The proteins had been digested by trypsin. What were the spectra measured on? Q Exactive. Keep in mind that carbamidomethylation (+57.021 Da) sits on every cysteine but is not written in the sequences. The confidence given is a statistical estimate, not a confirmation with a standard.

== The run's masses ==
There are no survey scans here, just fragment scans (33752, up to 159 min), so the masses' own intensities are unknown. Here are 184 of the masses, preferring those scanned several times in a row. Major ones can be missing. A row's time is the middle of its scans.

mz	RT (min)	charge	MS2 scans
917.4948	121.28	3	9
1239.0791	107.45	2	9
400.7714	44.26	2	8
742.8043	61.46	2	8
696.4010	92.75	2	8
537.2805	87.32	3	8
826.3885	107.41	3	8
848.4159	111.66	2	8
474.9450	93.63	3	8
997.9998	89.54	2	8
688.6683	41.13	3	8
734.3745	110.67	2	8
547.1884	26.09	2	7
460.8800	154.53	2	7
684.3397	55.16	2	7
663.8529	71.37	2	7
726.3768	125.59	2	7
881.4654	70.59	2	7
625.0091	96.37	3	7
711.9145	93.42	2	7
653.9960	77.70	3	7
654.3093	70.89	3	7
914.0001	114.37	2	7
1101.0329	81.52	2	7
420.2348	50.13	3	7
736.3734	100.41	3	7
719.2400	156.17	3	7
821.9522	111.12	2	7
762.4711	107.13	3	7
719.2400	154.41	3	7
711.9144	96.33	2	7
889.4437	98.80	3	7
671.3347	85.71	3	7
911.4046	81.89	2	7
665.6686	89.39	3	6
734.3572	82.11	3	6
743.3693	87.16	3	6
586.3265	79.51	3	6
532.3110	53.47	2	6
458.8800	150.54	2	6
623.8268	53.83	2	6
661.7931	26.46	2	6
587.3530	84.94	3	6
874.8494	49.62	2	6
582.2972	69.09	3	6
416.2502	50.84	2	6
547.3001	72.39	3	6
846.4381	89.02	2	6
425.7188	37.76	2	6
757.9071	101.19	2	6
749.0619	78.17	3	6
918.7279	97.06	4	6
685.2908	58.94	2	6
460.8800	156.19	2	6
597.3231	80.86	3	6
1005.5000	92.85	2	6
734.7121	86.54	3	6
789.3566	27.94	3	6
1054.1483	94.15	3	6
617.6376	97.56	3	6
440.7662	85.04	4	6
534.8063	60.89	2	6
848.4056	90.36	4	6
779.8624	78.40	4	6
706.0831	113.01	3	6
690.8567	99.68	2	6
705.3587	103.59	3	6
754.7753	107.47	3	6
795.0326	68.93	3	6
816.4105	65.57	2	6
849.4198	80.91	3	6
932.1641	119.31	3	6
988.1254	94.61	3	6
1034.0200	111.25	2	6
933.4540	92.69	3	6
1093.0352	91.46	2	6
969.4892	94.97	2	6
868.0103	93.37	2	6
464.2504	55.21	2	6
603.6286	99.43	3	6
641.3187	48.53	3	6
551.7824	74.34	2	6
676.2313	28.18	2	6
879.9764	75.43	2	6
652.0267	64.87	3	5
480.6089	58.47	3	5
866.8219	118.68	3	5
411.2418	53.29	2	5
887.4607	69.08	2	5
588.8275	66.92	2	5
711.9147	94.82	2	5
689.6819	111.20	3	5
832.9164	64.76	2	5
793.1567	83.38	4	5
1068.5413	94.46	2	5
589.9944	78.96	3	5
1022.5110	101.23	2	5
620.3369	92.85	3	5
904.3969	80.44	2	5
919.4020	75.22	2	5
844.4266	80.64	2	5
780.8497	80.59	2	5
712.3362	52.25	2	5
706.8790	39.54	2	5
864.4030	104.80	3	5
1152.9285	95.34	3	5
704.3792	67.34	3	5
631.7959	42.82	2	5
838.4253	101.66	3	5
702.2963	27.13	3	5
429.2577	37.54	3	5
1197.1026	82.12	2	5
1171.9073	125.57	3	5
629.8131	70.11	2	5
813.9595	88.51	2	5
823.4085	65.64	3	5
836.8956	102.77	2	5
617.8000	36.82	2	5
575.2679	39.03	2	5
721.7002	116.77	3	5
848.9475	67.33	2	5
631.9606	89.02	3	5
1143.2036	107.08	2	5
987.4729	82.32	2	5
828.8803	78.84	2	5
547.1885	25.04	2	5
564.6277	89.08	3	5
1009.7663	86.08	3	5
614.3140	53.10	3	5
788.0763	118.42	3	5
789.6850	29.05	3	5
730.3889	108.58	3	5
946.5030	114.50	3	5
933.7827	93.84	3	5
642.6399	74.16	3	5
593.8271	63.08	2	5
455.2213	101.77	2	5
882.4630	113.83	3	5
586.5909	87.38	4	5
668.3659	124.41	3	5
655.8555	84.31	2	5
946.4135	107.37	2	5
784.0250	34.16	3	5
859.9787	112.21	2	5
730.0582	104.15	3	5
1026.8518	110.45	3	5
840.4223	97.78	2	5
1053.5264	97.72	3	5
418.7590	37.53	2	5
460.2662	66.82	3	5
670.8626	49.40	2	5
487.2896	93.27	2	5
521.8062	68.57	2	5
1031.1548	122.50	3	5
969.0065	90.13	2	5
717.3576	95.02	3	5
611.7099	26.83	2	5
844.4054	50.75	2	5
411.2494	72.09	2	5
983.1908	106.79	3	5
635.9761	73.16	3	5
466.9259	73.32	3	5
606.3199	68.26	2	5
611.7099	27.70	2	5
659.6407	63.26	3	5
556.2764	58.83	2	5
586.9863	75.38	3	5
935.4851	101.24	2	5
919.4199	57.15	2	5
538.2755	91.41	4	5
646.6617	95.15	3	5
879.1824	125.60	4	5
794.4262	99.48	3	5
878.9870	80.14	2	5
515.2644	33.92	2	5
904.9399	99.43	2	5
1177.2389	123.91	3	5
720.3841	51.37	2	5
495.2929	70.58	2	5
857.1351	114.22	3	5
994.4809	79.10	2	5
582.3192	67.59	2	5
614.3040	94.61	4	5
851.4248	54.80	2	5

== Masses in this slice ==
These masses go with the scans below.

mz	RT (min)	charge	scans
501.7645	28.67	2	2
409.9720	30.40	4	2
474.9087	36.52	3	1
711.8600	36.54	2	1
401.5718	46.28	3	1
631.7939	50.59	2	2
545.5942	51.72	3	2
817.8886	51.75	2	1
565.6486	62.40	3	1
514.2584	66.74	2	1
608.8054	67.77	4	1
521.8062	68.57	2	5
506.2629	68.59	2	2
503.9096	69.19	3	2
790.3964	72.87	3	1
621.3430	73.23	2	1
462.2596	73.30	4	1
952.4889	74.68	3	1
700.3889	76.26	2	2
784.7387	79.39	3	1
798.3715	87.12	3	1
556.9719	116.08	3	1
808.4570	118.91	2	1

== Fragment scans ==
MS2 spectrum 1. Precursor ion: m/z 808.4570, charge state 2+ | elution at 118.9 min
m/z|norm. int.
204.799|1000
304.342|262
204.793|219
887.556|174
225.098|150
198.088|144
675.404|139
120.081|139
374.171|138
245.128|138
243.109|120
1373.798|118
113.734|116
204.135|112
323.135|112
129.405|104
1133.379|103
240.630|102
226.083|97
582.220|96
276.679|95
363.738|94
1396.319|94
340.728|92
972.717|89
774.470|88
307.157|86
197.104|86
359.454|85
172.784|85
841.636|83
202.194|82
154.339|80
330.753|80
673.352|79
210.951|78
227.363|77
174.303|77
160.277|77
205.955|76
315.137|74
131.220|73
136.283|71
Proposed sequence: QNPFELIVALSSLGK
Chance of being right: 90%
Other possibilities: -
Interpreted peaks:
| m/z | ion |
|---|---|
| 120.081 | imm(F) |
| 204.135 | y2+ |
| 225.098 | b2-H2O+ |
| 226.083 | b2-NH3+ |
| 243.109 | b2+ |
| 323.135 | b3-NH3+ |
| 374.171 | internal PFE |
| 675.404 | y7+ |
| 774.470 | y8+ |
| 887.556 | y9+ |
| 1373.798 | y13+ |

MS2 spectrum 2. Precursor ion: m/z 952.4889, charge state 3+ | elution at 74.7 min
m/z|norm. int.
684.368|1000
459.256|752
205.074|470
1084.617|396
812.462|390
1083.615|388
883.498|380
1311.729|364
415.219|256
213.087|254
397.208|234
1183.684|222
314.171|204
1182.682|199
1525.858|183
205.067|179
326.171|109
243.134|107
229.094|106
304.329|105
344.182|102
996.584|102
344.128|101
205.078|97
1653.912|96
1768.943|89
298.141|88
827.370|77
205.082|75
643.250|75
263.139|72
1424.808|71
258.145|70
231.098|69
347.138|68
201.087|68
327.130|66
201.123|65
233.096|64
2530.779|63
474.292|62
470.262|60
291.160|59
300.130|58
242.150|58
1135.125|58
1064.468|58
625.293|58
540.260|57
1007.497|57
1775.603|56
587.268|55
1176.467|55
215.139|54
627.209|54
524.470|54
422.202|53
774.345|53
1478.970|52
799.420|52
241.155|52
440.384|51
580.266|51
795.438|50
Proposed sequence: ALETMNNAELDGATLEVSLAKPQPSQK
Chance of being right: 99%
Other possibilities: -
Interpreted peaks:
| m/z | ion |
|---|---|
| 201.087 | internal AE |
| 201.123 | internal SL |
| 213.087 | internal ET-H2O |
| 215.139 | internal TL |
| 229.094 | internal NN |
| 231.098 | internal ET |
| 233.096 | internal TM |
| 243.134 | internal LE |
| 258.145 | y2-NH3+ |
| 300.130 | internal NNA |
| 314.171 | b3+ |
| 326.171 | internal LET-H2O |
| 344.182 | internal LET |
| 347.138 | internal TMN |
| 397.208 | b4-H2O+ |
| 415.219 | b4+ |
| 459.256 | y4+ |
| 684.368 | y6+ |
| 774.345 | b7+ |
| 795.438 | y7-NH3+ |
| 812.462 | y7+ |
| 827.370 | b8-H2O+ |
| 883.498 | y8+ |
| 996.584 | y9+ |
| 1083.615 | y10+ |
| 1084.617 | y10+ M+1 |
| 1182.682 | y11+ |
| 1183.684 | y11+ M+1 |
| 1311.729 | y12+ |
| 1424.808 | y13+ |
| 1525.858 | y14+ |
| 1653.912 | y16+ |
| 1768.943 | y17+ |

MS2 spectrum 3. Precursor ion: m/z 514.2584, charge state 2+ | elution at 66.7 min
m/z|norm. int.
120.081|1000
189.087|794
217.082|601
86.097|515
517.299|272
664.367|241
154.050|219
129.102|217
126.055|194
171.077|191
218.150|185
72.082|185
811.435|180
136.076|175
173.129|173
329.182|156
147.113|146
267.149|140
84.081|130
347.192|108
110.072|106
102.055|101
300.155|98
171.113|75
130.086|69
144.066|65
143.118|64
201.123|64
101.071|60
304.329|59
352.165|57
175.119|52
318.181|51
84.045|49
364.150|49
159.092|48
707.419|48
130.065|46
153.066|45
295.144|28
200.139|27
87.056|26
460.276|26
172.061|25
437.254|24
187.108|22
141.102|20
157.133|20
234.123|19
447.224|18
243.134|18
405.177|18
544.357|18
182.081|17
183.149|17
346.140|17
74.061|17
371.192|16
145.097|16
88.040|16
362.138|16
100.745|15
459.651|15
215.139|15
Proposed sequence: SEFFGIEAK
Chance of being right: 99%
Other possibilities: -
Interpreted peaks:
| m/z | ion |
|---|---|
| 84.045 | imm(E-H2O) |
| 84.081 | imm(K-NH3) |
| 86.097 | imm(L/I) |
| 102.055 | imm(E) |
| 120.081 | imm(F) |
| 129.102 | y1-H2O+ |
| 130.086 | y1-NH3+ |
| 143.118 | internal GI-CO |
| 147.113 | y1+ |
| 171.113 | internal GI |
| 189.087 | a2+ |
| 200.139 | y2-H2O+ |
| 201.123 | y2-NH3+ |
| 215.139 | internal IE-CO |
| 217.082 | b2+ |
| 218.150 | y2+ |
| 243.134 | internal IE |
| 267.149 | internal FF-CO |
| 295.144 | internal FF |
| 300.155 | internal GIE |
| 318.181 | internal FGI |
| 329.182 | y3-H2O+ |
| 346.140 | b3-H2O+ |
| 347.192 | y3+ |
| 352.165 | internal FFG |
| 364.150 | b3+ |
| 371.192 | internal GIEA |
| 447.224 | internal FGIE |
| 460.276 | y4+ |
| 517.299 | y5+ |
| 664.367 | y6+ |
| 811.435 | y7+ |

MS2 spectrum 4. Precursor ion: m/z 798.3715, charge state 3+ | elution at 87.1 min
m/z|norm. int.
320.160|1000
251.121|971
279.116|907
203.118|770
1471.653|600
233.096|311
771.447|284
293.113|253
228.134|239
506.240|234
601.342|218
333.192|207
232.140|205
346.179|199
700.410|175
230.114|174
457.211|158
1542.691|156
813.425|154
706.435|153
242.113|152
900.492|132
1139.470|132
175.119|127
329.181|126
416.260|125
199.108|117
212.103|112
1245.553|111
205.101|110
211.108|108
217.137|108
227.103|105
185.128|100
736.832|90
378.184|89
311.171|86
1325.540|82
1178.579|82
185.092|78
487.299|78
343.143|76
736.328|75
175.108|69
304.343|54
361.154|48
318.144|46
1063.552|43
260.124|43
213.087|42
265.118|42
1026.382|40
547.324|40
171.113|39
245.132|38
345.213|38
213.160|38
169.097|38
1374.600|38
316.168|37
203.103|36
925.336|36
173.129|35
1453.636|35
Proposed sequence: FMVQTMLAPEGEMDHETLWK
Chance of being right: 99%
Other possibilities: -
Interpreted peaks:
| m/z | ion |
|---|---|
| 251.121 | a2+ |
| 279.116 | b2+ |
| 311.171 | internal VQT-H2O |
| 316.168 | y2-NH3+ |
| 329.181 | internal VQT |
| 333.192 | y2+ |
| 343.143 | internal QTM-H2O |
| 346.179 | internal TML |
| 361.154 | internal QTM |
| 378.184 | b3+ |
| 506.240 | b4+ |
| 547.324 | y4+ |
| 736.328 | y12++ |
| 736.832 | y12++ M+1 |
| 813.425 | y6+ |
| 1245.553 | y10+ |
| 1374.600 | y11+ |
| 1453.636 | y12-H2O+ |
| 1471.653 | y12+ |
| 1542.691 | y13+ |

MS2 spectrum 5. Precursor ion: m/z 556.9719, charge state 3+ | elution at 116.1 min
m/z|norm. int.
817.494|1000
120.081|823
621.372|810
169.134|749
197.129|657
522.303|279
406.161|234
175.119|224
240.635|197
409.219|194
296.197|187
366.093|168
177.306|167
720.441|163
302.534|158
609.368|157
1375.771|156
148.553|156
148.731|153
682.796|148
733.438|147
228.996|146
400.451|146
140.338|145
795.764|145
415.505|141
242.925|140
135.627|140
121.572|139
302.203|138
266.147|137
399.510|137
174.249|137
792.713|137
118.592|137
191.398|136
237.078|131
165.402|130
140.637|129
Proposed sequence: ISFEEFVPVVLSFR
Chance of being right: 90%
Other possibilities: -
Interpreted peaks:
| m/z | ion |
|---|---|
| 120.081 | imm(F) |
| 175.119 | y1+ |
| 296.197 | internal VPV |
| 406.161 | internal FEE |
| 409.219 | y3+ |
| 522.303 | y4+ |
| 621.372 | y5+ |
| 720.441 | y6+ |
| 817.494 | y7+ |

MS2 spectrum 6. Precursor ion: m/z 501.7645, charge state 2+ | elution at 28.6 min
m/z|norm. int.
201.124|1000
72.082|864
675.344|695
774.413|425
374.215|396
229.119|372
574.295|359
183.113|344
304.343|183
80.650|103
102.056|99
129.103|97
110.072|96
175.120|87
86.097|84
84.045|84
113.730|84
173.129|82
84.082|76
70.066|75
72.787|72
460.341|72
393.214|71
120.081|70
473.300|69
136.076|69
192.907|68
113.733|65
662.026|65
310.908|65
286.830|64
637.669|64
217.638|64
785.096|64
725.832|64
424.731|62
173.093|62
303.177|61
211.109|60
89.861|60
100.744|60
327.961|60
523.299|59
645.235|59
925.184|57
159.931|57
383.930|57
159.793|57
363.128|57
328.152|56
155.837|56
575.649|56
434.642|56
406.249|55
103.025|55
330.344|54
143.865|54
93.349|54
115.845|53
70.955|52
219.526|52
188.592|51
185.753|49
Proposed sequence: EVVTAEAGAR
Chance of being right: 99%
Other possibilities: -
Interpreted peaks:
| m/z | ion |
|---|---|
| 72.082 | imm(V) |
| 84.045 | imm(E-H2O) |
| 102.056 | a1+ |
| 173.093 | internal TA |
| 175.120 | y1+ |
| 201.124 | a2+ |
| 211.109 | b2-H2O+ |
| 229.119 | b2+ |
| 303.177 | y3+ |
| 374.215 | y4+ |
| 574.295 | y6+ |
| 675.344 | y7+ |
| 774.413 | y8+ |

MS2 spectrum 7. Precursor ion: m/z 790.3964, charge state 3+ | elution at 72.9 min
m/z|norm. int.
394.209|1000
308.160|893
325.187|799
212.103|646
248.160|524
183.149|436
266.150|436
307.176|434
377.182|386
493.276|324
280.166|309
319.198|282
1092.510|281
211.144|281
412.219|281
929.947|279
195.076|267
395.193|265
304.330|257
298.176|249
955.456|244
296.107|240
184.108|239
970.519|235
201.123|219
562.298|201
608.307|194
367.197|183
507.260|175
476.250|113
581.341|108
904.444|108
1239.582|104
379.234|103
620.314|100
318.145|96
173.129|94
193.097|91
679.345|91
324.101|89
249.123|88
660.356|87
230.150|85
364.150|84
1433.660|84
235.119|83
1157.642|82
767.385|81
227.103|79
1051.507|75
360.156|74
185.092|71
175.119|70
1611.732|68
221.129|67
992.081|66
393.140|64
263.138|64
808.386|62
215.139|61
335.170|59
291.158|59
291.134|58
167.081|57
Proposed sequence: NPLSVPLTNGHFHFEATGMATK
Chance of being right: 99%
Other possibilities: -
Interpreted peaks:
| m/z | ion |
|---|---|
| 173.129 | internal LS-CO |
| 183.149 | internal PL-CO |
| 184.108 | a2+ |
| 195.076 | b2-NH3+ |
| 201.123 | internal LS |
| 211.144 | internal PL |
| 212.103 | b2+ |
| 215.139 | internal LT |
| 230.150 | y2-H2O+ |
| 248.160 | y2+ |
| 280.166 | internal PLS-H2O |
| 298.176 | internal PLS |
| 307.176 | b3-H2O+ |
| 308.160 | b3-NH3+ |
| 319.198 | y3+ |
| 325.187 | b3+ |
| 394.209 | b4-H2O+ |
| 395.193 | b4-NH3+ |
| 412.219 | b4+ |
| 493.276 | b5-H2O+ |
| 507.260 | y5+ |
| 608.307 | y6+ |
| 620.314 | internal PLTNGH |
| 679.345 | y7+ |
| 808.386 | y8+ |
| 929.947 | y17++ |
| 955.456 | y9+ |
| 1092.510 | y10+ |
| 1239.582 | y11+ |
| 1433.660 | y13+ |

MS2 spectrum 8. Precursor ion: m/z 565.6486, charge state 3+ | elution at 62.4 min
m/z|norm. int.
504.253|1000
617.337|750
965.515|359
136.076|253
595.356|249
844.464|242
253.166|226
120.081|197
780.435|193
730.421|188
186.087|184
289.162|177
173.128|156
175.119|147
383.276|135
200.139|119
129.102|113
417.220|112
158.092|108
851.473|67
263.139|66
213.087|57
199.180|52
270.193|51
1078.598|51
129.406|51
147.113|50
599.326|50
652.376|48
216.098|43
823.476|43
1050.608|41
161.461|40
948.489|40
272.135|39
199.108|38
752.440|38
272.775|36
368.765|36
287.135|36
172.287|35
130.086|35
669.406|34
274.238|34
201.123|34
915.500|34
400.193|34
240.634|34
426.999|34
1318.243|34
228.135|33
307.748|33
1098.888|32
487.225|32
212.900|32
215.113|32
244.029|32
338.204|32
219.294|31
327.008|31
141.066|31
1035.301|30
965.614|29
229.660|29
Proposed sequence: LRLPDGQANLLSQGGR
Chance of being right: 99%
Other possibilities: -
Interpreted peaks:
| m/z | ion |
|---|---|
| 158.092 | y1-NH3+ |
| 173.128 | internal LS-CO |
| 175.119 | y1+ |
| 186.087 | internal GQ |
| 200.139 | internal NL-CO |
| 201.123 | internal LS |
| 213.087 | internal PD |
| 215.113 | y2-NH3+ |
| 216.098 | internal SQ |
| 228.135 | internal NL |
| 253.166 | b2-NH3+ |
| 270.193 | b2+ |
| 272.135 | y3-NH3+ |
| 289.162 | y3+ |
| 383.276 | b3+ |
| 400.193 | y4-NH3+ |
| 417.220 | y4+ |
| 487.225 | y5-NH3+ |
| 504.253 | y5+ |
| 595.356 | b5+ |
| 599.326 | y6-H2O+ |
| 617.337 | y6+ |
| 652.376 | b6+ |
| 730.421 | y7+ |
| 752.440 | a7+ |
| 780.435 | b7+ |
| 823.476 | a8+ |
| 844.464 | y8+ |
| 851.473 | b8+ |
| 915.500 | y9+ |
| 948.489 | b9-NH3+ |
| 965.515 | b9+ |
| 1050.608 | a10+ |
| 1078.598 | b10+ |

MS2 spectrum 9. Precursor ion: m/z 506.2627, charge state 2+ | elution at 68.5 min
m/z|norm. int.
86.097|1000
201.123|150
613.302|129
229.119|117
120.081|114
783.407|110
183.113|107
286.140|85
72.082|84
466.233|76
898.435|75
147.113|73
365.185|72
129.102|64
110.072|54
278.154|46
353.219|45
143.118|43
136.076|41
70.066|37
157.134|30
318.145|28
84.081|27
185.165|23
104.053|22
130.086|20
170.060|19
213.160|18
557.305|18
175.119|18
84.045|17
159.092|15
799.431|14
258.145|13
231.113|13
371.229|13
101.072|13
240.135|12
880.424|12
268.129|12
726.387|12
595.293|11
Proposed sequence: LDGLFTSMK
Chance of being right: 99%
Other possibilities: -
Interpreted peaks:
| m/z | ion |
|---|---|
| 84.081 | imm(K-NH3) |
| 86.097 | imm(L/I) |
| 104.053 | imm(M) |
| 120.081 | imm(F) |
| 129.102 | y1-H2O+ |
| 130.086 | y1-NH3+ |
| 147.113 | y1+ |
| 201.123 | a2+ |
| 229.119 | b2+ |
| 258.145 | a3+ |
| 268.129 | b3-H2O+ |
| 278.154 | y2+ |
| 286.140 | b3+ |
| 365.185 | y3+ |
| 466.233 | y4+ |
| 595.293 | y5-H2O+ |
| 613.302 | y5+ |
| 726.387 | y6+ |
| 783.407 | y7+ |
| 880.424 | y8-H2O+ |
| 898.435 | y8+ |

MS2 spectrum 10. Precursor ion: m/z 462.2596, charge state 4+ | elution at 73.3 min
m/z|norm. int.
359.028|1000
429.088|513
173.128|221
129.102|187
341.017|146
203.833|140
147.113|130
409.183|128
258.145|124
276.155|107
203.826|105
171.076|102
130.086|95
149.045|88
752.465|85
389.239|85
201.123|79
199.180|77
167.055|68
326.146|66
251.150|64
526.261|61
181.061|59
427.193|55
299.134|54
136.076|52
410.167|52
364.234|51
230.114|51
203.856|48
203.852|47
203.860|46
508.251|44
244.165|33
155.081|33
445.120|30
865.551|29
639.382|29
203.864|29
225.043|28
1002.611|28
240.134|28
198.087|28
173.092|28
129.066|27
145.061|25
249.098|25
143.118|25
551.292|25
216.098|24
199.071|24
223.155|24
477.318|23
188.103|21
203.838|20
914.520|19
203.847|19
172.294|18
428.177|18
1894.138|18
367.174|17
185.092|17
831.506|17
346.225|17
Proposed sequence: QSGATVATQHLIHLLEK
Chance of being right: 99%
Other possibilities: -
Interpreted peaks:
| m/z | ion |
|---|---|
| 129.102 | y1-H2O+ |
| 130.086 | y1-NH3+ |
| 147.113 | y1+ |
| 188.103 | a2+ |
| 198.087 | b2-H2O+ |
| 199.071 | b2-NH3+ |
| 216.098 | b2+ |
| 230.114 | internal GAT |
| 258.145 | y2-H2O+ |
| 276.155 | y2+ |
| 326.146 | b4-H2O+ |
| 364.234 | internal HLI |
| 367.174 | internal TQH |
| 389.239 | y3+ |
| 427.193 | b5-H2O+ |
| 428.177 | b5-NH3+ |
| 477.318 | internal LIHL |
| 526.261 | b6-H2O+ |
| 639.382 | y5+ |
| 752.465 | y6+ |
| 865.551 | y7+ |
| 1002.611 | y8+ |

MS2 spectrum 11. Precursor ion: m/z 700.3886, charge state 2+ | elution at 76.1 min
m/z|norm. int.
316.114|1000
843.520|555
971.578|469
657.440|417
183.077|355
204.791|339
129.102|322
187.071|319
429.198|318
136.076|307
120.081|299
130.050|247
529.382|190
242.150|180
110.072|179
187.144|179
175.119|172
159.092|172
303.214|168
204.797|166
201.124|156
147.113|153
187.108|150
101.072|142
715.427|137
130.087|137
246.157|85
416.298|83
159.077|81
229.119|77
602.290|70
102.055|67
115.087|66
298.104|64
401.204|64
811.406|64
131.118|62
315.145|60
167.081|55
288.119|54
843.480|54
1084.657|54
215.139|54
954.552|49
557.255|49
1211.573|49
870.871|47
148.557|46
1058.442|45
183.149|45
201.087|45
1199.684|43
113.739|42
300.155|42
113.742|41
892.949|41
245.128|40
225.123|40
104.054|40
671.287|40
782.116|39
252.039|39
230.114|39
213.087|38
Proposed sequence: (ac)-SADLQWQILRK
Chance of being right: 99%
Other possibilities: -
Interpreted peaks:
| m/z | ion |
|---|---|
| 101.072 | imm(Q) |
| 102.055 | a1+ |
| 129.102 | y1-H2O+ |
| 130.050 | b1+ |
| 130.087 | y1-NH3+ |
| 147.113 | y1+ |
| 159.077 | internal AD-CO |
| 159.092 | imm(W) |
| 183.077 | b2-H2O+ |
| 187.071 | internal AD |
| 201.087 | b2+ |
| 201.124 | internal DL-CO |
| 229.119 | internal DL |
| 242.150 | internal LQ |
| 288.119 | a3+ |
| 298.104 | b3-H2O+ |
| 300.155 | internal ADL |
| 303.214 | y2+ |
| 315.145 | internal QW |
| 316.114 | b3+ |
| 401.204 | a4+ |
| 416.298 | y3+ |
| 429.198 | b4+ |
| 529.382 | y4+ |
| 557.255 | b5+ |
| 657.440 | y5+ |
| 843.520 | y6+ |
| 954.552 | y7-NH3+ |
| 971.578 | y7+ |
| 1084.657 | y8+ |
| 1199.684 | y9+ |

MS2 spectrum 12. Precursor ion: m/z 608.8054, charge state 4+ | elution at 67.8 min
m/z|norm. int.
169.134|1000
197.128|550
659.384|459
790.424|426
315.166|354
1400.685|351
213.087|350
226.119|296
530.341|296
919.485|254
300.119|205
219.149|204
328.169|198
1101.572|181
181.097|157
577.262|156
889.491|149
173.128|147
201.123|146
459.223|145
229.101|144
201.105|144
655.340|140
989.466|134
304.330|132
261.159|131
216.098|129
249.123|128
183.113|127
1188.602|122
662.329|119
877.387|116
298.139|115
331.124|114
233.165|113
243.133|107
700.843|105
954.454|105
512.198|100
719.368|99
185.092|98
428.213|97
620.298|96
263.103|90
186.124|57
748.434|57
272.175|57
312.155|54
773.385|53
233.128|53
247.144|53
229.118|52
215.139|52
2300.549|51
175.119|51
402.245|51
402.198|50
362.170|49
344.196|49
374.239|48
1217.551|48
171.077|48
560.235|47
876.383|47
Proposed sequence: MPVFDTNVKPDSPDVMENIRK
Chance of being right: 90%
Other possibilities: -
Interpreted peaks:
| m/z | ion |
|---|---|
| 201.105 | a2+ |
| 229.101 | b2+ |
| 300.119 | internal PDS |
| 312.155 | internal PDV |
| 315.166 | internal TNV |
| 328.169 | b3+ |
| 331.124 | internal DTN |
| 344.196 | internal PVF |
| 362.170 | internal VFD |
| 428.213 | internal KPDS |
| 459.223 | internal PVFD |
| 512.198 | internal PDSPD |
| 530.341 | y4+ |
| 659.384 | y5+ |
| 700.843 | y12++ |
| 790.424 | y6+ |
| 889.491 | y7+ |
| 1101.572 | y9+ |
| 1188.602 | y10+ |
| 1400.685 | y12+ |

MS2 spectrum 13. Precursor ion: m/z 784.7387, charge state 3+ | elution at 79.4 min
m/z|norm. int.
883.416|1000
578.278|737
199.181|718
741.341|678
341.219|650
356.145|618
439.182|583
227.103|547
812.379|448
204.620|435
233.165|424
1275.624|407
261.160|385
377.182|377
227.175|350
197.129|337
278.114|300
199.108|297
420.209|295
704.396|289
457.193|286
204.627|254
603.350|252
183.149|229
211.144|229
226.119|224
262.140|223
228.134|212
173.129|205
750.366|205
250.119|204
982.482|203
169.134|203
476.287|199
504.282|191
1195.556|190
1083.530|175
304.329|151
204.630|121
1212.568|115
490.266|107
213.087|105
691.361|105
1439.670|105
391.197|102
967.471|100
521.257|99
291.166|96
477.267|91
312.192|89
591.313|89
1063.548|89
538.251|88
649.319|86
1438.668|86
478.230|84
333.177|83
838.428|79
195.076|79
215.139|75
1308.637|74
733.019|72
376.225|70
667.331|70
Proposed sequence: IINYVTPLPEETVAAYGTSADK
Chance of being right: 99%
Other possibilities: -
Interpreted peaks:
| m/z | ion |
|---|---|
| 183.149 | internal PL-CO |
| 199.108 | internal TP |
| 199.181 | a2+ |
| 211.144 | internal PL |
| 227.103 | internal PE |
| 227.175 | b2+ |
| 228.134 | internal IN |
| 250.119 | internal NY-CO |
| 262.140 | y2+ |
| 278.114 | internal NY |
| 312.192 | internal TPL |
| 333.177 | y3+ |
| 341.219 | b3+ |
| 356.145 | internal PEE |
| 377.182 | internal NYV |
| 391.197 | internal INY |
| 420.209 | y4+ |
| 457.193 | internal PEET |
| 476.287 | a4+ |
| 478.230 | internal NYVT |
| 490.266 | internal INYV |
| 504.282 | b4+ |
| 521.257 | y5+ |
| 578.278 | y6+ |
| 603.350 | b5+ |
| 667.331 | internal PLPEET |
| 704.396 | b6+ |
| 741.341 | y7+ |
| 812.379 | y8+ |
| 883.416 | y9+ |
| 982.482 | y10+ |
| 1083.530 | y11+ |
| 1195.556 | y12-NH3+ |
| 1212.568 | y12+ |
| 1438.668 | y14+ |
| 1439.670 | y14+ M+1 |
Another precursor seems to contribute: LFINNEFVDSVSGK, charge 2, m/z 784.90; its peaks: b2+ 261.160, y3+ 291.166, y5+ 477.267, y7+ 691.361, y8+ 838.428, y9+ 967.471, y12+ 1308.637

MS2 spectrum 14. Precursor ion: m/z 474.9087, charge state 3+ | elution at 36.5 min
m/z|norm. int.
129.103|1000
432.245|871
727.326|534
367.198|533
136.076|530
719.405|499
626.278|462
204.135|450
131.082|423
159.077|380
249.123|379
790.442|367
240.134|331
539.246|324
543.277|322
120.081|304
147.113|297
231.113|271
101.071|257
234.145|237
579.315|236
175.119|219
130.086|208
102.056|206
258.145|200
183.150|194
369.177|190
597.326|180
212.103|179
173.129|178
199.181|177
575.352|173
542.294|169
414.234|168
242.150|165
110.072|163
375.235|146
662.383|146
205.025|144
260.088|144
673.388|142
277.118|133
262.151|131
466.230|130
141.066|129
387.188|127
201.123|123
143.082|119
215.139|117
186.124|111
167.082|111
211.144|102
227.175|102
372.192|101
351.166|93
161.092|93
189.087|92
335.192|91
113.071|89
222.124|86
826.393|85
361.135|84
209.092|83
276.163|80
Proposed sequence: EKEPIVTSGDYGK
Chance of being right: 99%
Other possibilities: -
Interpreted peaks:
| m/z | ion |
|---|---|
| 102.056 | a1+ |
| 129.103 | y1-H2O+ |
| 130.086 | y1-NH3+ |
| 136.076 | imm(Y) |
| 147.113 | y1+ |
| 186.124 | y2-H2O+ |
| 204.135 | y2+ |
| 240.134 | b2-H2O+ |
| 258.145 | b2+ |
| 260.088 | internal SGD |
| 361.135 | internal TSGD |
| 367.198 | y3+ |
| 369.177 | b3-H2O+ |
| 387.188 | b3+ |
| 466.230 | b4-H2O+ |
| 539.246 | y5+ |
| 579.315 | b5-H2O+ |
| 597.326 | b5+ |
| 626.278 | y6+ |
| 727.326 | y7+ |
| 826.393 | y8+ |
Another precursor seems to contribute: ASAGSSLISR, charge 2, m/z 474.76; its peaks: b2+ 159.077, y1+ 175.119, y2+ 262.151, y3+ 375.235, y5+ 575.352, y6+ 662.383, y7+ 719.405, y8+ 790.442

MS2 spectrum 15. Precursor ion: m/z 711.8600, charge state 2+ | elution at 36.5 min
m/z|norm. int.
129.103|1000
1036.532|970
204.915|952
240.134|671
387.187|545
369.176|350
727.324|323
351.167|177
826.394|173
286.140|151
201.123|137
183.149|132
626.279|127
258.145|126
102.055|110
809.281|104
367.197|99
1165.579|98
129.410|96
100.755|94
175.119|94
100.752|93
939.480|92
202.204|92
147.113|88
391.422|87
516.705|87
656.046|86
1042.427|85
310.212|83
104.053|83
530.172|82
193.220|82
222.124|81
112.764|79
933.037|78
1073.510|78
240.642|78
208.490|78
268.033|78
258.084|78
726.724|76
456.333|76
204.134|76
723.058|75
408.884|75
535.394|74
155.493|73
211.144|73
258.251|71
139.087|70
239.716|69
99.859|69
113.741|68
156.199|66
The same neutral mass as scan 14, in a different charge state and at about the same time. Recurring here: that scan's b2+, b3+, y1+, y2+, y3+, y6+, y7+ and y8+.
Proposed sequence: EKEPIVTSGDYGK
Chance of being right: 99%
Other possibilities: -
Interpreted peaks:
| m/z | ion |
|---|---|
| 102.055 | a1+ |
| 129.103 | y1-H2O+ |
| 147.113 | y1+ |
| 183.149 | internal PI-CO |
| 201.123 | internal VT |
| 204.134 | y2+ |
| 211.144 | internal PI |
| 240.134 | b2-H2O+ |
| 258.145 | b2+ |
| 310.212 | internal PIV |
| 367.197 | y3+ |
| 369.176 | b3-H2O+ |
| 387.187 | b3+ |
| 626.279 | y6+ |
| 727.324 | y7+ |
| 826.394 | y8+ |
| 939.480 | y9+ |
| 1036.532 | y10+ |
| 1165.579 | y11+ |

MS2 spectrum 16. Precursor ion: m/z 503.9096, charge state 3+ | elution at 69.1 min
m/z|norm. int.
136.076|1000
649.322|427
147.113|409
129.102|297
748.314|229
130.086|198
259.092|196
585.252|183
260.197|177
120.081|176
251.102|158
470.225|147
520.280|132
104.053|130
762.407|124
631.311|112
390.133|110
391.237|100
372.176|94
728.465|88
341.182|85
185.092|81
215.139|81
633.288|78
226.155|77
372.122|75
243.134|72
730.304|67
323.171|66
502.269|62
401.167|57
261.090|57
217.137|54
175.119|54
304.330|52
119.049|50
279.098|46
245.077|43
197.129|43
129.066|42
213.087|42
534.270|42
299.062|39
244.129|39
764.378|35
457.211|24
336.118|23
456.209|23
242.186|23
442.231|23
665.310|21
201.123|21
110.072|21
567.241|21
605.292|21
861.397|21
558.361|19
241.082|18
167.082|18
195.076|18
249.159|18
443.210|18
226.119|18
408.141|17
Proposed sequence: not identified

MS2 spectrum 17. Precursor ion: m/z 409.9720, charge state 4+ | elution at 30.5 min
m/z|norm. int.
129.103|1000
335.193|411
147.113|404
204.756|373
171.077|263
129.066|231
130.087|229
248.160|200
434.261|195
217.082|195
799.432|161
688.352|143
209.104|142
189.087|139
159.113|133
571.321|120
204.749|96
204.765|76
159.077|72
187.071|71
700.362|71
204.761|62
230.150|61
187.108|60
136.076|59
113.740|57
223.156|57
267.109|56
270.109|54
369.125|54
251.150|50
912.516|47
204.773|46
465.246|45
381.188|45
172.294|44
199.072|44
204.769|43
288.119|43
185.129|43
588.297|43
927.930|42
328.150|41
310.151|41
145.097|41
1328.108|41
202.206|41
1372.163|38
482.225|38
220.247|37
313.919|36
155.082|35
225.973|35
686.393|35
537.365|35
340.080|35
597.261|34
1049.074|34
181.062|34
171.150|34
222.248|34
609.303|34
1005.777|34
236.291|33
Proposed sequence: KTDATAHIVEHVSTK
Chance of being right: 99%
Other possibilities: -
Interpreted peaks:
| m/z | ion |
|---|---|
| 129.103 | y1-H2O+ |
| 130.087 | y1-NH3+ |
| 147.113 | y1+ |
| 230.150 | b2+ |
| 248.160 | y2+ |
| 270.109 | internal TDA-H2O |
| 288.119 | internal TDA |
| 310.151 | internal TAH |
| 328.150 | b3-NH3+ |
| 335.193 | y3+ |
| 381.188 | internal ATAH |
| 434.261 | y4+ |
| 465.246 | internal VEHV |
| 571.321 | y5+ |
| 588.297 | b6+ |
| 700.362 | y6+ |
| 799.432 | y7+ |
| 912.516 | y8+ |

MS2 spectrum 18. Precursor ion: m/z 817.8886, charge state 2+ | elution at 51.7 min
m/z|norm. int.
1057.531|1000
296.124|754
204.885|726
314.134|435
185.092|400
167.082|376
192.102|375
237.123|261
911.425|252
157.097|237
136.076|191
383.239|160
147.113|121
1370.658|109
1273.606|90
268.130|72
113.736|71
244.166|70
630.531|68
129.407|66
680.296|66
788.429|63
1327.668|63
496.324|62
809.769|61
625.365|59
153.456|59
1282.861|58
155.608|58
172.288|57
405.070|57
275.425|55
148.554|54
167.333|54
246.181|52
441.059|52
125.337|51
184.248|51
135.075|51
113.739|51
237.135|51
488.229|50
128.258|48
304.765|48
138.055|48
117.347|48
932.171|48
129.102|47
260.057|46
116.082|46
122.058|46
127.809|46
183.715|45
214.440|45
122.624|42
Proposed sequence: YTPSEPGDYEIHVK
Chance of being right: 99%
Other possibilities: -
Interpreted peaks:
| m/z | ion |
|---|---|
| 129.102 | y1-H2O+ |
| 136.076 | imm(Y) |
| 147.113 | y1+ |
| 237.123 | a2+ |
| 246.181 | y2+ |
| 296.124 | internal PSE-H2O |
| 314.134 | internal PSE |
| 383.239 | y3+ |
| 496.324 | y4+ |
| 625.365 | y5+ |
| 788.429 | y6+ |
| 1057.531 | y9+ |
| 1273.606 | y11+ |
| 1370.658 | y12+ |

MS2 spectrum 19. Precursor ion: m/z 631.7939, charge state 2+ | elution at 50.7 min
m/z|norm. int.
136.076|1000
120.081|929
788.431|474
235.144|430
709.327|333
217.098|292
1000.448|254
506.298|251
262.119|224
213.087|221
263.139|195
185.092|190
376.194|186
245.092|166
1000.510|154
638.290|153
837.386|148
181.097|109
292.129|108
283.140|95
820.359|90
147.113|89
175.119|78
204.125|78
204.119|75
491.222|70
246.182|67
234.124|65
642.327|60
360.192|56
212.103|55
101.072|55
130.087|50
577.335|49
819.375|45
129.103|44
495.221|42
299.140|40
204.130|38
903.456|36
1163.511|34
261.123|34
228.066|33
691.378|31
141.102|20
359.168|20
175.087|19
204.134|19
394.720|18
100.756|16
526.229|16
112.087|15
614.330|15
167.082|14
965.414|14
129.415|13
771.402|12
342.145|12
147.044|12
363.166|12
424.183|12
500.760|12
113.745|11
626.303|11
Proposed sequence: VYYQAFDSNR
Chance of being right: 99%
Other possibilities: -
Interpreted peaks:
| m/z | ion |
|---|---|
| 101.072 | imm(Q) |
| 112.087 | imm(R-NH3) |
| 120.081 | imm(F) |
| 136.076 | imm(Y) |
| 175.119 | y1+ |
| 235.144 | a2+ |
| 263.139 | b2+ |
| 292.129 | internal YQ |
| 359.168 | y3-NH3+ |
| 363.166 | internal YQA |
| 376.194 | y3+ |
| 491.222 | y4+ |
| 526.229 | internal YYQA |
| 638.290 | y5+ |
| 709.327 | y6+ |
| 819.375 | y7-H2O+ |
| 820.359 | y7-NH3+ |
| 837.386 | y7+ |
| 1000.448 | y8+ |
| 1163.511 | y9+ |
Another precursor seems to contribute: FNPDPNAPYVK, charge 2, m/z 631.31; its peaks: y1+ 147.113, y2+ 246.182, b2+ 262.119, y4+ 506.298, y5+ 577.335, y6+ 691.378, y7+ 788.431, y8+ 903.456, y9+ 1000.510

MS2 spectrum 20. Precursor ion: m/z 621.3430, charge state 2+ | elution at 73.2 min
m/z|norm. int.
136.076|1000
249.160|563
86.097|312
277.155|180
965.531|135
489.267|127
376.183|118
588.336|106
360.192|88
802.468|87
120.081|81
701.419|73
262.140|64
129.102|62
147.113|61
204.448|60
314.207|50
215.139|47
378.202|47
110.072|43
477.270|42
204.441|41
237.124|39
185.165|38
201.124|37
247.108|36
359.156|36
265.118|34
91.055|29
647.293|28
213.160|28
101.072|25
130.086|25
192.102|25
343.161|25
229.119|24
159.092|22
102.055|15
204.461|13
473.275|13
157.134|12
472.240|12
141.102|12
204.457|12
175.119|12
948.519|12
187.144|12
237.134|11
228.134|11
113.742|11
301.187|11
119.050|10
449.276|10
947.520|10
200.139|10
Proposed sequence: YLYTLVINDK
Chance of being right: 99%
Other possibilities: -
Interpreted peaks:
| m/z | ion |
|---|---|
| 86.097 | imm(L/I) |
| 129.102 | y1-H2O+ |
| 130.086 | y1-NH3+ |
| 136.076 | imm(Y) |
| 147.113 | y1+ |
| 185.165 | internal LV-CO |
| 187.144 | internal TL-CO |
| 200.139 | internal IN-CO |
| 213.160 | internal LV |
| 215.139 | internal TL |
| 228.134 | internal IN |
| 237.124 | internal YT-CO |
| 247.108 | internal YT-H2O |
| 249.160 | a2+ |
| 262.140 | y2+ |
| 265.118 | internal YT |
| 277.155 | b2+ |
| 314.207 | internal TLV |
| 343.161 | internal IND |
| 359.156 | y3-NH3+ |
| 360.192 | internal LYT-H2O |
| 376.183 | y3+ |
| 378.202 | internal LYT |
| 472.240 | y4-NH3+ |
| 477.270 | internal YTLV |
| 489.267 | y4+ |
| 588.336 | y5+ |
| 701.419 | y6+ |
| 802.468 | y7+ |
| 947.520 | y8-H2O+ |
| 948.519 | y8-H2O+ M+1 |
| 965.531 | y8+ |

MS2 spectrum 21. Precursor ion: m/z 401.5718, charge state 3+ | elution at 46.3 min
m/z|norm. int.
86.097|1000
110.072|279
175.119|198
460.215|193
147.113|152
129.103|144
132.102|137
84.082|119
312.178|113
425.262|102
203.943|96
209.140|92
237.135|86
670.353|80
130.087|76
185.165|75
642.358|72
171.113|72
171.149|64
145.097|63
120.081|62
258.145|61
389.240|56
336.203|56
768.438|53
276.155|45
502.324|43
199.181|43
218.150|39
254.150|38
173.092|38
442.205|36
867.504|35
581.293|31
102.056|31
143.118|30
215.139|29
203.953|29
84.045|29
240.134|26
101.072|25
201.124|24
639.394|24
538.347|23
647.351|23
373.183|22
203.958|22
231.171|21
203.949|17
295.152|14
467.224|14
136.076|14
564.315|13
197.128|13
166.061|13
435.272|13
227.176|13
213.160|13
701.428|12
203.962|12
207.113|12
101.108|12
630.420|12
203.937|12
Proposed sequence: VVHVETLIHR
Chance of being right: 99%
Other possibilities: -
Interpreted peaks:
| m/z | ion |
|---|---|
| 84.045 | imm(E-H2O) |
| 86.097 | imm(L/I) |
| 102.056 | imm(E) |
| 110.072 | imm(H) |
| 171.149 | a2+ |
| 175.119 | y1+ |
| 197.128 | internal TL-H2O |
| 199.181 | internal LI-CO |
| 209.140 | internal VH-CO |
| 215.139 | internal TL |
| 227.176 | internal LI |
| 237.135 | internal VH |
| 295.152 | y2-NH3+ |
| 312.178 | y2+ |
| 336.203 | b3+ |
| 425.262 | y3+ |
| 435.272 | b4+ |
| 467.224 | internal HVET |
| 538.347 | y4+ |
| 564.315 | b5+ |
| 639.394 | y5+ |
| 647.351 | b6-H2O+ |
| 768.438 | y6+ |
| 867.504 | y7+ |

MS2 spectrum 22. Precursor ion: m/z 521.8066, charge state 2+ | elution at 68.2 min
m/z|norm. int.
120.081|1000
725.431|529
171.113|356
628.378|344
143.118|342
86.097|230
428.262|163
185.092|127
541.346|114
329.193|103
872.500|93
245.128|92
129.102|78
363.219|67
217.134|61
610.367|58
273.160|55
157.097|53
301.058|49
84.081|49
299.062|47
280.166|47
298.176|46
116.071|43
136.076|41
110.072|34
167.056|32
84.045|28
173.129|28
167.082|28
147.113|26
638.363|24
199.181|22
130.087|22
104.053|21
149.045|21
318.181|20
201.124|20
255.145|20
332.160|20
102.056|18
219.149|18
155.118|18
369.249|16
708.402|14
Proposed sequence: unknown

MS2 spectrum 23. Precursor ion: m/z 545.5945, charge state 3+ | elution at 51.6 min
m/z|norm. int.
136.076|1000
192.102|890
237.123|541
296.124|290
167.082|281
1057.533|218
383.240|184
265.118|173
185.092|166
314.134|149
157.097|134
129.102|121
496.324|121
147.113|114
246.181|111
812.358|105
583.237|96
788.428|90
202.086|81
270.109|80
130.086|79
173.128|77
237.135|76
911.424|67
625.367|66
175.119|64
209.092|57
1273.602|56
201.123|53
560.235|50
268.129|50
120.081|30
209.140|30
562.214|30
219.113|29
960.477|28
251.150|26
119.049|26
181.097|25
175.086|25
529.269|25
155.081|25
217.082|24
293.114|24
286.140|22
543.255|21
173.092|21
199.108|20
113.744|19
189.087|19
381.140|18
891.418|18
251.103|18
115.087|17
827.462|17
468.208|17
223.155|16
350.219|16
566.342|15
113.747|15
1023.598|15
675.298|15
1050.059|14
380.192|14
The same neutral mass as scan 18, at another charge and at about the same time. Recurring here: scan 18's y1+, y2+, y3+, y4+, y5+, y6+, y9+ and y11+.
Proposed sequence: YTPSEPGDYEIHVK
Chance of being right: 99%
Other possibilities: -
Interpreted peaks:
| m/z | ion |
|---|---|
| 129.102 | y1-H2O+ |
| 130.086 | y1-NH3+ |
| 136.076 | imm(Y) |
| 147.113 | y1+ |
| 155.081 | internal PG |
| 157.097 | internal PS-CO |
| 167.082 | internal PS-H2O |
| 181.097 | internal TP-H2O |
| 185.092 | internal PS |
| 189.087 | internal SE-CO |
| 199.108 | internal TP |
| 209.140 | internal HV-CO |
| 217.082 | internal SE |
| 223.155 | internal IH-CO |
| 237.123 | a2+ |
| 237.135 | internal HV |
| 246.181 | y2+ |
| 251.150 | internal IH |
| 265.118 | b2+ |
| 268.129 | internal TPS-H2O |
| 270.109 | internal PGD |
| 286.140 | internal TPS |
| 293.114 | internal YE |
| 296.124 | internal PSE-H2O |
| 314.134 | internal PSE |
| 350.219 | internal IHV |
| 380.192 | internal EIH |
| 383.240 | y3+ |
| 468.208 | internal PSEPG |
| 496.324 | y4+ |
| 529.269 | y9++ |
| 543.255 | internal YEIH |
| 560.235 | b5-H2O+ |
| 562.214 | internal PGDYE |
| 583.237 | internal PSEPGD |
| 625.367 | y5+ |
| 675.298 | b6+ |
| 788.428 | y6+ |
| 960.477 | y8+ |
| 1057.533 | y9+ |
| 1273.602 | y11+ |

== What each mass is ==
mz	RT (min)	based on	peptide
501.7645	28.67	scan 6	EVVTAEAGAR
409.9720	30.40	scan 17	KTDATAHIVEHVSTK
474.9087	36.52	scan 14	EKEPIVTSGDYGK
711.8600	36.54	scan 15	EKEPIVTSGDYGK
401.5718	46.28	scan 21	VVHVETLIHR
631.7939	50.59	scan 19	VYYQAFDSNR
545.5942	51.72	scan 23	YTPSEPGDYEIHVK
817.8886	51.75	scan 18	YTPSEPGDYEIHVK
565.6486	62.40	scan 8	LRLPDGQANLLSQGGR
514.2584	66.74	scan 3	SEFFGIEAK
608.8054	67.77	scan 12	MPVFDTNVKPDSPDVMENIRK
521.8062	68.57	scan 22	no label
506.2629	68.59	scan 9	LDGLFTSMK
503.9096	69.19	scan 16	no label
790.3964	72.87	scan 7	NPLSVPLTNGHFHFEATGMATK
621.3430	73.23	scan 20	YLYTLVINDK
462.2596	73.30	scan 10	QSGATVATQHLIHLLEK
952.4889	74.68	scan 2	ALETMNNAELDGATLEVSLAKPQPSQK
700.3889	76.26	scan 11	(ac)-SADLQWQILRK
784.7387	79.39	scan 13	IINYVTPLPEETVAAYGTSADK
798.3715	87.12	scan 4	FMVQTMLAPEGEMDHETLWK
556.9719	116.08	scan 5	ISFEEFVPVVLSFR
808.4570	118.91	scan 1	QNPFELIVALSSLGK